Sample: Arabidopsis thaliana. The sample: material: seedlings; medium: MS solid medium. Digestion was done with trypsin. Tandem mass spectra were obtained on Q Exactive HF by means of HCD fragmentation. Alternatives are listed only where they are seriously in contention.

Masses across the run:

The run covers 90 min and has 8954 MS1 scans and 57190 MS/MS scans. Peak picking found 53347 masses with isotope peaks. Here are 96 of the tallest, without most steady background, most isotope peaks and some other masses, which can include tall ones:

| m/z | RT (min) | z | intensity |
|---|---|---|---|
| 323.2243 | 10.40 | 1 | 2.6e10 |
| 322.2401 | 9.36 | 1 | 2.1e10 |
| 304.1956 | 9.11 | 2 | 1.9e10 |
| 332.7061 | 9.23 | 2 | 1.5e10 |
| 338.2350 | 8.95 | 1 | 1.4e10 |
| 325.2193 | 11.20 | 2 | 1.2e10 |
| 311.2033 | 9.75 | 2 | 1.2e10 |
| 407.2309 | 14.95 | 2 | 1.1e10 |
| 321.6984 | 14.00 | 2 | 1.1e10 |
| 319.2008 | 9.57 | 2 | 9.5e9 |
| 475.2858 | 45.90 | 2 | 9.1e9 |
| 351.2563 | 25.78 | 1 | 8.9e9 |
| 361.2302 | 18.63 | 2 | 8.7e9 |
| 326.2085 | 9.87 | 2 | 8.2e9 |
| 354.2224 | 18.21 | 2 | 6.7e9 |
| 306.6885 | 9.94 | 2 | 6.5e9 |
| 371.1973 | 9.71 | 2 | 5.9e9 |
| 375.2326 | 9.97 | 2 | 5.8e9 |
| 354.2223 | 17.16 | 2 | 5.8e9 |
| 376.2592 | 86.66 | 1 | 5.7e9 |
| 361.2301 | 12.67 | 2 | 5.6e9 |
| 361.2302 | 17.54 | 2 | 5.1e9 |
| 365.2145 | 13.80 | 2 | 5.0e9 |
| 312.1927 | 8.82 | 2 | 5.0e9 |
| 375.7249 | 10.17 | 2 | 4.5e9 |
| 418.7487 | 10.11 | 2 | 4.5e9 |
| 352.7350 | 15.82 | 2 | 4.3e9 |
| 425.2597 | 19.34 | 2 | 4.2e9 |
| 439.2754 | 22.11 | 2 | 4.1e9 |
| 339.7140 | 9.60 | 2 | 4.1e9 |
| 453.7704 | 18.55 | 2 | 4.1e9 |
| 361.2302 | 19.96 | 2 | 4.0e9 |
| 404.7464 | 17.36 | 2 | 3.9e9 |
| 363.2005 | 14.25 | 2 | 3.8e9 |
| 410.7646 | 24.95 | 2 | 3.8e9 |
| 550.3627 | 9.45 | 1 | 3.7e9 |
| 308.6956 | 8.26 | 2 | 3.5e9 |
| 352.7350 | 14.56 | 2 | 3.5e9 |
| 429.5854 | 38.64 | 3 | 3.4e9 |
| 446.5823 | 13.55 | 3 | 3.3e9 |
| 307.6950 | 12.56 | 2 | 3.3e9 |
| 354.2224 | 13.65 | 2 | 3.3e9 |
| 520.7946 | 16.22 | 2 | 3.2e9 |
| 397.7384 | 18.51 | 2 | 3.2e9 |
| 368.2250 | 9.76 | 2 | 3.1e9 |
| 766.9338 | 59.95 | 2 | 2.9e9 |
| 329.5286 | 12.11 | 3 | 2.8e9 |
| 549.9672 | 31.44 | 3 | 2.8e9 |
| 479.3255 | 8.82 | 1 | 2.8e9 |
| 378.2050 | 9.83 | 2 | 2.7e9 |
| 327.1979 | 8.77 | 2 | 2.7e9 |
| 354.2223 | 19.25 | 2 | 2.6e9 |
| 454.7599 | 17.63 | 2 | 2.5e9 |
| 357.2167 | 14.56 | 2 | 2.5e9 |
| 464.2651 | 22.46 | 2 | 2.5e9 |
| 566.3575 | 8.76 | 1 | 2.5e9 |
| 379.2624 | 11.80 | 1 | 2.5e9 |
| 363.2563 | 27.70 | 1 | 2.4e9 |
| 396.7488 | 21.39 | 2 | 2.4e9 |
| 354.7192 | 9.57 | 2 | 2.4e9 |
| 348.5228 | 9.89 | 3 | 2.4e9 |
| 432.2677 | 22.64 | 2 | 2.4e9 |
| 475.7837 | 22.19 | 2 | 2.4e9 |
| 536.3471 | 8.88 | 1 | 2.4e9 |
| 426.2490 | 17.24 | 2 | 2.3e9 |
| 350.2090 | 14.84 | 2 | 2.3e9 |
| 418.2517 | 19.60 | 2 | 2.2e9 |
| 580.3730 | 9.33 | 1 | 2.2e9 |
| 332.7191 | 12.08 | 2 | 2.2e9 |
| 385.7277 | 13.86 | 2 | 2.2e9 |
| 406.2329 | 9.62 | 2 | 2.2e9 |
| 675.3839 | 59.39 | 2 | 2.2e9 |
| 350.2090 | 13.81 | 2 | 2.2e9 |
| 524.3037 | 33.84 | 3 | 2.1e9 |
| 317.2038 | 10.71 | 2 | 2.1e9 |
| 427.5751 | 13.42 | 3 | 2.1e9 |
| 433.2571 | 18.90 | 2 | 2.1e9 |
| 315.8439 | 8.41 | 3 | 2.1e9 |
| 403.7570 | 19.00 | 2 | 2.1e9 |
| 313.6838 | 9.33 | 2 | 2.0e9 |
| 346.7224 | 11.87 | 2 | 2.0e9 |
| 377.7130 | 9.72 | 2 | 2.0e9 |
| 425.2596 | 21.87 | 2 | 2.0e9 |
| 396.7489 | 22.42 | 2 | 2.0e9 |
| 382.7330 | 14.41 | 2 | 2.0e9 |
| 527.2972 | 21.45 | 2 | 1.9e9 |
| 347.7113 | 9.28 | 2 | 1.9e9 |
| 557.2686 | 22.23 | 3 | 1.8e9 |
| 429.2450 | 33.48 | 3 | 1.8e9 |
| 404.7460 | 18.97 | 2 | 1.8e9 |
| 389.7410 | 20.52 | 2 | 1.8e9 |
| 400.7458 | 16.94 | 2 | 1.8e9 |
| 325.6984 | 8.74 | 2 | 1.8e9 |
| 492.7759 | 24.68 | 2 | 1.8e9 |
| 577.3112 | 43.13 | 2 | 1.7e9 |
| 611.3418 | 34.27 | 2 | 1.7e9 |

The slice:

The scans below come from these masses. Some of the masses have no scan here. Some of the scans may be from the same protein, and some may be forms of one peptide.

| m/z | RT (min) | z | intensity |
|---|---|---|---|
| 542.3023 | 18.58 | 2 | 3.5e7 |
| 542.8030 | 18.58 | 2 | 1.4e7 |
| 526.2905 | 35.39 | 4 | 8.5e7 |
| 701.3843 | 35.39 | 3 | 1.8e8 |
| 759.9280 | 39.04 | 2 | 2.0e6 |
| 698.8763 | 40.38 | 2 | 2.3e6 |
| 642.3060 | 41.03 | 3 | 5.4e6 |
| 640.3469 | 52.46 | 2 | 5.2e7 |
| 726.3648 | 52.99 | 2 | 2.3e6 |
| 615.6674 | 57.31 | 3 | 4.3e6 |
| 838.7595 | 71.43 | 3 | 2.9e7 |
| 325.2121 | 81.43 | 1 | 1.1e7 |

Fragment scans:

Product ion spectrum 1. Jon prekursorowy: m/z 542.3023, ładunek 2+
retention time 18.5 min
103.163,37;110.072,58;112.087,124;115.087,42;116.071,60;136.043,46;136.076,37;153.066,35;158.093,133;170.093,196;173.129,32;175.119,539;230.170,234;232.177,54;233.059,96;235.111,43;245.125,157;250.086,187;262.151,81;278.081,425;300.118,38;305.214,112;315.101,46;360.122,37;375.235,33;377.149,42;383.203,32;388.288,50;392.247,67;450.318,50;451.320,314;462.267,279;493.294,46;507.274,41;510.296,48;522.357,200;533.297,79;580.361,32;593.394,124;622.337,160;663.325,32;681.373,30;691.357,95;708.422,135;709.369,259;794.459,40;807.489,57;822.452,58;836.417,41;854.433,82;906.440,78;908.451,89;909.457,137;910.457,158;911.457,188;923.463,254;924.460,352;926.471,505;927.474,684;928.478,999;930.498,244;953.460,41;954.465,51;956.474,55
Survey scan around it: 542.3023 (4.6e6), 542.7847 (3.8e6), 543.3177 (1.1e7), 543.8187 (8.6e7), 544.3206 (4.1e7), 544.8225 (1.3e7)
Interpreted peaks: 175.12 -> y1, 462.27 -> y4, 709.37 -> b4, 622.34 -> b3, 245.13 -> y2-NH3, 158.09 -> y1-NH3, 112.09 -> immonium R-NH3, 305.21 -> whole tag, 691.36 -> b4-H2O, 262.15 -> y2, 533.30 -> prec-H2O^2+, 392.25 -> b1, 822.45 -> b5, 493.29 -> b2, 794.46 -> a5, 375.24 -> y3, 681.37 -> a4
Possible identities:
- [TMTpro]-STESISR: 99%

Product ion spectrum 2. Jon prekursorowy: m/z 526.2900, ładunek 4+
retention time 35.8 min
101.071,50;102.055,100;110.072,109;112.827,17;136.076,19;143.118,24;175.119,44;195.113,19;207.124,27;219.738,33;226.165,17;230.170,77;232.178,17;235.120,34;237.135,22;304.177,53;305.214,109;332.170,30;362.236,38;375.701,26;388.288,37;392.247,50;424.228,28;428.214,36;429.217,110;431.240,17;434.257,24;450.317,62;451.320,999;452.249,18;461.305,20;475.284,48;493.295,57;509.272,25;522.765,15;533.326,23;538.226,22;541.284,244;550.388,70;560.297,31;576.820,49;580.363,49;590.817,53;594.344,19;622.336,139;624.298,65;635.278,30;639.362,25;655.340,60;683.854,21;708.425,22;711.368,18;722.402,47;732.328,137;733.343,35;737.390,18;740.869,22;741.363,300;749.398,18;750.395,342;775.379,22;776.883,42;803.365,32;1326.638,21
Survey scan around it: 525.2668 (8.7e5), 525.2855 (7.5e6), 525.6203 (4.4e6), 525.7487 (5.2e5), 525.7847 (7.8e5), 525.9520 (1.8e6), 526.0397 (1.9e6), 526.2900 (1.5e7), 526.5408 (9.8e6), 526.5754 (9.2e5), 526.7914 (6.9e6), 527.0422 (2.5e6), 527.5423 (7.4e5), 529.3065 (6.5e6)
Interpreted peaks: 451.32 -> y1, 750.40 -> b4, 741.36 -> b11^2+, 541.28 -> b7^2+, 622.34 -> b3, 305.21 -> whole tag, 110.07 -> immonium H, 102.06 -> immonium E, 550.39 -> y2, 655.34 -> b9^2+, 493.30 -> b2, 590.82 -> b8^2+, 392.25 -> b1, 101.07 -> immonium Q, 475.28 -> b2-H2O, 722.40 -> a4, 776.88 -> b12^2+, 235.12 -> int. PH, 635.28 -> int. PHVEGD, 332.17 -> int. PPH, 207.12 -> int. PH-CO, 237.14 -> int. HV, 683.85 -> b10^2+, 195.11 -> int. PP, 594.34 -> a3, 431.24 -> int. PPHV, 226.17 -> y1^2+
Possible identities:
- [TMTpro]-STEQPPHVEGDAVK[TMTpro]: 99%

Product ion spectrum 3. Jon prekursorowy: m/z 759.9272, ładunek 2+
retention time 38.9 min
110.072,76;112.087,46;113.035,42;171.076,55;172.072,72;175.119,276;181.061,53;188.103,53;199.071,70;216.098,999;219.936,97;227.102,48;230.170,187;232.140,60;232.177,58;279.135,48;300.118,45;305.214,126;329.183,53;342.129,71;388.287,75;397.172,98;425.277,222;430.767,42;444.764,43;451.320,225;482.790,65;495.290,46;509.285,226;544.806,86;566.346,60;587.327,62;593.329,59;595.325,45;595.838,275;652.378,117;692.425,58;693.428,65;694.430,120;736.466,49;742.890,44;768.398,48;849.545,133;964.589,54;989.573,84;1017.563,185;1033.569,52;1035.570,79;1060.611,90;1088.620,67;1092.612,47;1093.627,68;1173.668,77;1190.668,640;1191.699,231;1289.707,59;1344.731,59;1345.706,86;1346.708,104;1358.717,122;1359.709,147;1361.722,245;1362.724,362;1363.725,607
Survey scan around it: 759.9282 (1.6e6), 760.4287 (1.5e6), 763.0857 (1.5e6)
Interpreted peaks: 216.10 -> b2, 1190.67 -> y7, 175.12 -> y1, 595.84 -> y7^2+, 849.55 -> y4, 305.21 -> whole tag, 652.38 -> y8^2+, 342.13 -> int. PED, 199.07 -> b2-NH3, 1093.63 -> y6, 482.79 -> y5^2+, 587.33 -> y7-NH3^2+, 1344.73 -> b9, 964.59 -> y5, 188.10 -> a2, 329.18 -> b3, 736.47 -> y3, 112.09 -> immonium R-NH3
Possible identities:
- TNLPEDLK[TMTpro]ER: 99%

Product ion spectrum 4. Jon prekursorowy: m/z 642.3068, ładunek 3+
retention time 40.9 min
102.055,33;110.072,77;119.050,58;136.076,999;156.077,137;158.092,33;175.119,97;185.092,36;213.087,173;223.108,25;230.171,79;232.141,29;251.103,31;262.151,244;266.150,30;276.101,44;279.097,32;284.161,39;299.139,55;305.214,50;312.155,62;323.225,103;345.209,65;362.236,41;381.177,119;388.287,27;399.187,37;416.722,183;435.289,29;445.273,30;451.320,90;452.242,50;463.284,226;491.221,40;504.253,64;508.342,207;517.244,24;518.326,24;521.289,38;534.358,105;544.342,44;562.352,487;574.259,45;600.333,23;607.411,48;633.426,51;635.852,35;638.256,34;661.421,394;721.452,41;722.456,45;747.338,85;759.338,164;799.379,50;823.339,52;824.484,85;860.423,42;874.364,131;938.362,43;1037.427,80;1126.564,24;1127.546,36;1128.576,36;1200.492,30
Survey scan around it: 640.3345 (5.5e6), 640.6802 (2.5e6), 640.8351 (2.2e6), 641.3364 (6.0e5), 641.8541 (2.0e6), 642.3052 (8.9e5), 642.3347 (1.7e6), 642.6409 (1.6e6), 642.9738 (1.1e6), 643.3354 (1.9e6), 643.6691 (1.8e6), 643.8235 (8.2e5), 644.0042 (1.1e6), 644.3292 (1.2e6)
Interpreted peaks: 136.08 -> immonium Y, 562.35 -> b3, 661.42 -> b4, 262.15 -> y2, 463.28 -> b2, 759.34 -> y7-CH4SO, 874.36 -> y8-CH4SO, 534.36 -> a3, 175.12 -> y1, 824.48 -> b5, 1037.43 -> y9-CH4SO, 823.34 -> y7, 633.43 -> a4, 305.21 -> whole tag, 574.26 -> y5-CH4SO, 544.34 -> b3-H2O, 276.10 -> int. QM[Oxidation], 938.36 -> y8, 362.24 -> b1, 491.22 -> y4, 638.26 -> y5, 158.09 -> y1-NH3, 279.10 -> int. YD, 251.10 -> int. YD-CO, 1200.49 -> y10-CH4SO, 445.27 -> b2-H2O, 435.29 -> a2
Possible identities:
- [TMTpro]-GTVVYYDGQM[Oxidation]NDSR: 99%

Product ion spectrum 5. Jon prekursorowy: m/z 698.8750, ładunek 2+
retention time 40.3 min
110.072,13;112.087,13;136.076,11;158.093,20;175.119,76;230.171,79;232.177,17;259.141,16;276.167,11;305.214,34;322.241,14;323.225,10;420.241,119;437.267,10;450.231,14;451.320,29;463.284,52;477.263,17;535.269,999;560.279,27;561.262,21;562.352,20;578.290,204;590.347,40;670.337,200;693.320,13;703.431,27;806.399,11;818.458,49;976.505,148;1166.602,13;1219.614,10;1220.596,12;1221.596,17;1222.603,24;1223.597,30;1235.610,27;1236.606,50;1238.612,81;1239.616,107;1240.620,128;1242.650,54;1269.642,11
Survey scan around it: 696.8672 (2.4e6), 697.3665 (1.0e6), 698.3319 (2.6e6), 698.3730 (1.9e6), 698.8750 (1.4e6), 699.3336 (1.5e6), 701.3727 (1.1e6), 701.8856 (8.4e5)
Interpreted peaks: 578.29 -> y5, 976.51 -> y9, 420.24 -> b1, 175.12 -> y1, 818.46 -> b5, 590.35 -> b3, 305.21 -> whole tag, 703.43 -> b4, 560.28 -> y5-H2O, 561.26 -> y5-NH3, 158.09 -> y1-NH3, 562.35 -> a3, 477.26 -> b2, 259.14 -> y2-NH3, 450.23 -> y4, 112.09 -> immonium R-NH3, 693.32 -> y6, 276.17 -> y2, 806.40 -> y7
Possible identities:
- [TMTpro]-DGILDQSSTR isolated at M+1: 99%

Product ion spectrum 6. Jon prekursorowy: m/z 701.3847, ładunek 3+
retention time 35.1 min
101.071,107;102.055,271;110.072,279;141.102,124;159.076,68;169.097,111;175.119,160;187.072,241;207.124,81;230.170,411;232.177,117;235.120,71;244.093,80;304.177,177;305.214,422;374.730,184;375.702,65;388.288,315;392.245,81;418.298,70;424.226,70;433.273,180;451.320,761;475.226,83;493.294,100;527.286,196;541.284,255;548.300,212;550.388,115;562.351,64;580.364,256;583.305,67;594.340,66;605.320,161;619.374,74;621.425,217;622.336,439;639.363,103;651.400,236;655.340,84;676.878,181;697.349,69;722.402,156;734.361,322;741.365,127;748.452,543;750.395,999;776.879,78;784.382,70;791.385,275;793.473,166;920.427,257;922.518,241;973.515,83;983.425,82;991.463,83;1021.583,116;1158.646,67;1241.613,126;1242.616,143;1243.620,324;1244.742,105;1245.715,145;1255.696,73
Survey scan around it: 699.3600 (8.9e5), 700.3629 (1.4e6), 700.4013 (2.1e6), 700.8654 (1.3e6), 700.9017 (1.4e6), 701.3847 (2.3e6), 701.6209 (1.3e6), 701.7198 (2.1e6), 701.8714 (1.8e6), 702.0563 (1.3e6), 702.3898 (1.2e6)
The same neutral mass as scan 2, in a different charge state. Shared peaks include scan 2's b3, b4, b7^2+, b9^2+, b11^2+, b12^2+, y1 and y2.
Interpreted peaks: 750.40 -> b4, 451.32 -> y1, 622.34 -> b3, 305.21 -> whole tag, 110.07 -> immonium H, 102.06 -> immonium E, 541.28 -> b7^2+, 922.52 -> y6, 621.43 -> y3, 676.88 -> y10^2+, 793.47 -> y5, 722.40 -> a4, 741.37 -> b11^2+, 1021.58 -> y7, 550.39 -> y2, 101.07 -> immonium Q, 493.29 -> b2, 655.34 -> b9^2+, 392.25 -> b1, 244.09 -> int. GDA, 776.88 -> b12^2+, 1255.70 -> y9, 1158.65 -> y8, 594.34 -> a3
Possible identities:
- [TMTpro]-STEQPPHVEGDAVK[TMTpro]: 99%

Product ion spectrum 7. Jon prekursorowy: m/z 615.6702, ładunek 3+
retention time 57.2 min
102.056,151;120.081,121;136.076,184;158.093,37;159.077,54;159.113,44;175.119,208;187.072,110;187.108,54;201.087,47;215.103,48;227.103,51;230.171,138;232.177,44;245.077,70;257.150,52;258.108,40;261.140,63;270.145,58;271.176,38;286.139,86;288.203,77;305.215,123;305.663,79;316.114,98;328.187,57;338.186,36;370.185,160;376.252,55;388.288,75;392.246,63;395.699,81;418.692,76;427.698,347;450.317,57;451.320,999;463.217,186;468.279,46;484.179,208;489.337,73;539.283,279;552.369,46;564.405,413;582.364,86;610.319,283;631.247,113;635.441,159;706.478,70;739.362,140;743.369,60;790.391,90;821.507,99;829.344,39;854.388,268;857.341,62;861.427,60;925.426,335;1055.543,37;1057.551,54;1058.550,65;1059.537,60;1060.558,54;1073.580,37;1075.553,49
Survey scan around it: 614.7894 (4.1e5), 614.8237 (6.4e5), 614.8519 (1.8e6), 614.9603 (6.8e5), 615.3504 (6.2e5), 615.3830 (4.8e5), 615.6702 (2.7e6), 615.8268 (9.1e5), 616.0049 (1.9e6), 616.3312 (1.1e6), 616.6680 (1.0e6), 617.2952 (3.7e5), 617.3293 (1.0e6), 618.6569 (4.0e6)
Interpreted peaks: 451.32 -> y1, 564.41 -> y2, 925.43 -> b6, 610.32 -> b3, 539.28 -> b2, 854.39 -> b5, 635.44 -> y3, 102.06 -> immonium E, 739.36 -> b4, 305.22 -> whole tag, 187.07 -> int. DA, 821.51 -> y5, 316.11 -> int. AED, 790.39 -> b5-CH4SO, 286.14 -> int. DAV, 245.08 -> int. ED, 706.48 -> y4, 392.25 -> b1, 861.43 -> b6-CH4SO, 187.11 -> int. VD-CO, 159.08 -> int. DA-CO, 215.10 -> int. VD, 201.09 -> int. AE, 258.11 -> int. DAA
Possible identities:
- [TMTpro]-SM[Oxidation]AEDAVDAAIK[TMTpro]: 99%

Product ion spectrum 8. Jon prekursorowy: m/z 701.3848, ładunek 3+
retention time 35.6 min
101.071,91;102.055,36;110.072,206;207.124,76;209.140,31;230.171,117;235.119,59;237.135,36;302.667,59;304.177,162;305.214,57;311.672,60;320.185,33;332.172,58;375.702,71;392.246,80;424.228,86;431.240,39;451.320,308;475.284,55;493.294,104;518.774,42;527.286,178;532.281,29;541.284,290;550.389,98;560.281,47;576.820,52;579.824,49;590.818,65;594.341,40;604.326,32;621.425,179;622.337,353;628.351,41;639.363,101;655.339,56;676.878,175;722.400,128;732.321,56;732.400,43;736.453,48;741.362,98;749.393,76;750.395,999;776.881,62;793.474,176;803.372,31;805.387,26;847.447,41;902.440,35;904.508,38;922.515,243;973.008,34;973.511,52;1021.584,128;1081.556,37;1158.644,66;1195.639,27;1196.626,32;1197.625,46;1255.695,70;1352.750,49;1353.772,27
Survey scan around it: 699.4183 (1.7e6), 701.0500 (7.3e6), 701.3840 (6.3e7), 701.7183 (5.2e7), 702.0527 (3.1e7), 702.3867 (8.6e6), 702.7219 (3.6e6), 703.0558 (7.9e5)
The same precursor as scan 6. Recurring here: scan 6's y2, y3, y5, y6, y7, y8, y9 and y10^2+.
Interpreted peaks: 750.40 -> b4, 622.34 -> b3, 451.32 -> y1, 541.28 -> b7^2+, 922.52 -> y6, 110.07 -> immonium H, 621.43 -> y3, 793.47 -> y5, 676.88 -> y10^2+, 1021.58 -> y7, 722.40 -> a4, 493.29 -> b2, 741.36 -> b11^2+, 550.39 -> y2, 101.07 -> immonium Q, 392.25 -> b1, 207.12 -> int. PH-CO, 1255.70 -> y9, 1158.64 -> y8, 590.82 -> b8^2+, 776.88 -> b12^2+, 235.12 -> int. PH, 332.17 -> int. PPH, 305.21 -> whole tag, 655.34 -> b9^2+, 475.28 -> b2-H2O, 1352.75 -> y10, 579.82 -> y8^2+, 736.45 -> y4, 560.28 -> int. PPHVE, 732.40 -> y11-NH3^2+, 628.35 -> y9^2+, 847.45 -> b5, 594.34 -> a3, 431.24 -> int. PPHV, 904.51 -> y6-H2O, 1081.56 -> b7, 237.14 -> int. HV, 102.06 -> immonium E, 604.33 -> b3-H2O, 209.14 -> int. HV-CO, 532.28 -> b7-H2O^2+
Possible identities:
- [TMTpro]-STEQPPHVEGDAVK[TMTpro]: 99%

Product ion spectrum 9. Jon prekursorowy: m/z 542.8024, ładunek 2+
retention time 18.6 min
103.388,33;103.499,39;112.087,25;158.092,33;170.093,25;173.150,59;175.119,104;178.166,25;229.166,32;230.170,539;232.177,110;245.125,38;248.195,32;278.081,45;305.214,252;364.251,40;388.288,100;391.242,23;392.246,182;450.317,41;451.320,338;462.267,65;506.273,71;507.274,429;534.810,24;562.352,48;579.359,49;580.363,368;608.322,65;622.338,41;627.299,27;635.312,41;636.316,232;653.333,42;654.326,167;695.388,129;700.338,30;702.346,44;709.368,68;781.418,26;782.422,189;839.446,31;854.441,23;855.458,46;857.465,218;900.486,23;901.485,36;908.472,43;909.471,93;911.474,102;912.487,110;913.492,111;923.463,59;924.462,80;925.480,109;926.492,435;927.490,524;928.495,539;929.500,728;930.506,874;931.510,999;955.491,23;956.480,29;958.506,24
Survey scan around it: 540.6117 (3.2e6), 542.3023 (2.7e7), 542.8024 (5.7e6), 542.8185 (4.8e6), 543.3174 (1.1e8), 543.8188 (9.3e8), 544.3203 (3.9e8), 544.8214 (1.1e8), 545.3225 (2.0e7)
Interpreted peaks: 305.21 -> whole tag, 392.25 -> b1, 175.12 -> y1, 709.37 -> b4, 462.27 -> y4, 622.34 -> b3, 364.25 -> a1, 245.13 -> y2-NH3, 158.09 -> y1-NH3, 112.09 -> immonium R-NH3
Possible identities:
- [TMTpro]-STESISR isolated at M+1: 50%
- another sequence or form: 50%

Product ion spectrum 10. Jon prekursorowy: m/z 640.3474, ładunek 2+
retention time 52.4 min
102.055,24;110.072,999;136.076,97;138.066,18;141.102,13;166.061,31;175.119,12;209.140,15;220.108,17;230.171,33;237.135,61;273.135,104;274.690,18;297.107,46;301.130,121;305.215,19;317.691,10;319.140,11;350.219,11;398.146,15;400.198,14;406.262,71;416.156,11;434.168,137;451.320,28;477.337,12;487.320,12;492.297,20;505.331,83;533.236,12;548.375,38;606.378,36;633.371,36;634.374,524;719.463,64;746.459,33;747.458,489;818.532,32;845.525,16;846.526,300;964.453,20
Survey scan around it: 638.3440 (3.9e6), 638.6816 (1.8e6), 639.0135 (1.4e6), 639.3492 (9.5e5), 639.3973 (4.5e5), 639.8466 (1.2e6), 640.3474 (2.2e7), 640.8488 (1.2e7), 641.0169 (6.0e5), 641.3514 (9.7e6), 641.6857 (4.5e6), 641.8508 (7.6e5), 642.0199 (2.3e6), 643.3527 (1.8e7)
Interpreted peaks: 110.07 -> immonium H, 634.37 -> b3, 747.46 -> b4, 846.53 -> b5, 434.17 -> y3, 301.13 -> int. HY, 273.14 -> int. HY-CO, 136.08 -> immonium Y, 505.33 -> b2, 406.26 -> b1, 719.46 -> a4, 237.14 -> int. VH, 297.11 -> y2, 606.38 -> a3, 818.53 -> a5, 102.06 -> immonium E, 492.30 -> b6^2+, 305.22 -> whole tag, 209.14 -> int. VH-CO, 400.20 -> int. VHY, 533.24 -> y4, 487.32 -> b2-H2O, 477.34 -> a2, 350.22 -> int. IVH, 416.16 -> y3-H2O
Possible identities:
- [TMTpro]-TVEIVHYD: 99%

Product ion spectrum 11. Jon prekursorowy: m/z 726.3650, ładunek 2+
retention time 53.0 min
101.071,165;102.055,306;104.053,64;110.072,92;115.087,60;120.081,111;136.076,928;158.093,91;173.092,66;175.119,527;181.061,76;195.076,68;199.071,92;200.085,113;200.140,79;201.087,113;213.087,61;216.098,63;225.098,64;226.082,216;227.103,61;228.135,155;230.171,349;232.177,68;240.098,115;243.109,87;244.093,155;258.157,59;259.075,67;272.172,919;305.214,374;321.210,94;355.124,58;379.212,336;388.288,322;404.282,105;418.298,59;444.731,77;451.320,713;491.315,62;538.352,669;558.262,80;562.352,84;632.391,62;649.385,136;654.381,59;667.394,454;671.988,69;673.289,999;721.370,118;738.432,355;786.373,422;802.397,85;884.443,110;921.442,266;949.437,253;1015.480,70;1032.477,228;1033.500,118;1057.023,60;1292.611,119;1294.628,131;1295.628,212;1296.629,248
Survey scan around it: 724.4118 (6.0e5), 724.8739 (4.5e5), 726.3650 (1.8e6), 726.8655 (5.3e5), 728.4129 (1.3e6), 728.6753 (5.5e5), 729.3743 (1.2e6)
Interpreted peaks: 136.08 -> immonium Y, 175.12 -> y1, 305.21 -> whole tag, 102.06 -> immonium E, 1032.48 -> y8, 721.37 -> b4, 884.44 -> b5, 158.09 -> y1-NH3, 802.40 -> y6, 1015.48 -> b6, 104.05 -> immonium M
Possible identities:
- [TMTpro]-DTEAYMVYR: 99%

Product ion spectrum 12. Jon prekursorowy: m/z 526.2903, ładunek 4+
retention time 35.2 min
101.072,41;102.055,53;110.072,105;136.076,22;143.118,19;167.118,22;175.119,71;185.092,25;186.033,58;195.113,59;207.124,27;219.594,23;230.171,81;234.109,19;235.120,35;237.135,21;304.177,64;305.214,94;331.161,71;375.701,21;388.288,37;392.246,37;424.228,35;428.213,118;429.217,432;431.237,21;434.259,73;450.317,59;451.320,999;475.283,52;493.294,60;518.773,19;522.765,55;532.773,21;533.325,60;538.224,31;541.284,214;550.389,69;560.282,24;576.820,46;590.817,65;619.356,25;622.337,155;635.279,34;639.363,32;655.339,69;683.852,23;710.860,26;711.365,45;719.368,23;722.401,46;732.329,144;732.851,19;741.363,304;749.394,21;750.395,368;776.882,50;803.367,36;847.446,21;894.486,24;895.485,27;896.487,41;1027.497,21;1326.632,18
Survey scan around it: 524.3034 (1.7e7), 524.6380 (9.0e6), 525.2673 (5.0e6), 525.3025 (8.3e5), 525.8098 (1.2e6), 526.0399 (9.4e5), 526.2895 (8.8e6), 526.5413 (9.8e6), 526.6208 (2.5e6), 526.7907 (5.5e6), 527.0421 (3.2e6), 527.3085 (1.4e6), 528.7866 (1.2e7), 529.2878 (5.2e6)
The same neutral mass as scan 6, in a different charge state and at about the same time. Recurring here: that scan's b3, b4, b7^2+, b9^2+, b11^2+, b12^2+, y1 and y2.
Interpreted peaks: 451.32 -> y1, 750.40 -> b4, 741.36 -> b11^2+, 541.28 -> b7^2+, 622.34 -> b3, 110.07 -> immonium H, 305.21 -> whole tag, 655.34 -> b9^2+, 550.39 -> y2, 590.82 -> b8^2+, 493.29 -> b2, 195.11 -> int. PP, 102.06 -> immonium E, 475.28 -> b2-H2O, 776.88 -> b12^2+, 722.40 -> a4, 101.07 -> immonium Q, 392.25 -> b1, 235.12 -> int. PH, 635.28 -> int. PHVEGD, 207.12 -> int. PH-CO, 560.28 -> int. PPHVE, 683.85 -> b10^2+, 167.12 -> int. PP-CO, 237.14 -> int. HV, 431.24 -> int. PPHV, 847.45 -> b5, 532.77 -> b7-NH3^2+, 732.85 -> b11-NH3^2+
Possible identities:
- [TMTpro]-STEQPPHVEGDAVK[TMTpro]: 99%

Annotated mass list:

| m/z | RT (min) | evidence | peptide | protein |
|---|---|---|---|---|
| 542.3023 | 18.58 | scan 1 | [TMTpro]-STESISR | SDP6 |
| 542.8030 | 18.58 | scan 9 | [TMTpro]-STESISR isolated at M+1 (uncertain) | SDP6, if the peptide is right |
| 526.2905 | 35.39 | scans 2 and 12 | [TMTpro]-STEQPPHVEGDAVK[TMTpro] | CSP41A |
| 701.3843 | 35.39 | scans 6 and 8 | [TMTpro]-STEQPPHVEGDAVK[TMTpro] | CSP41A |
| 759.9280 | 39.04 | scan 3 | TNLPEDLK[TMTpro]ER | CSP41A |
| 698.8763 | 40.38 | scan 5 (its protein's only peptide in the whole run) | [TMTpro]-DGILDQSSTR isolated at M+1 | VIR (rests on one peptide) |
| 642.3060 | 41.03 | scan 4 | [TMTpro]-GTVVYYDGQM[Oxidation]NDSR | SDP6 |
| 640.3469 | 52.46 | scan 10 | [TMTpro]-TVEIVHYD | CSP41A |
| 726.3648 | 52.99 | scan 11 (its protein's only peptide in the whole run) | [TMTpro]-DTEAYMVYR | VIR (rests on one peptide) |
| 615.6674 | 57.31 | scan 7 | [TMTpro]-SM[Oxidation]AEDAVDAAIK[TMTpro] | SDP6 |
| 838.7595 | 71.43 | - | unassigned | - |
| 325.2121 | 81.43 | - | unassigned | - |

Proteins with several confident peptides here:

- Scans 1, 4 and 7: 3 peptides of Glycerol-3-phosphate dehydrogenase SDP6, mitochondrial (SDP6, Q9SS48). These scans cover residues 222-235, 414-420 and 444-455 of its 629 residues. Scan 9 may belong here too.
- Scans 2, 3, 6, 8, 10 and 12: 3 peptides of Chloroplast stem-loop binding protein of 41 kDa a, chloroplastic (CSP41A, Q9LYA9). These scans cover residues 198-211, 322-329 and 365-374 of its 406 residues.
- Scans 5 and 11: 2 peptides of Protein virilizer homolog (VIR, F4J8G7). These scans cover residues 1147-1165 of its 2138 residues.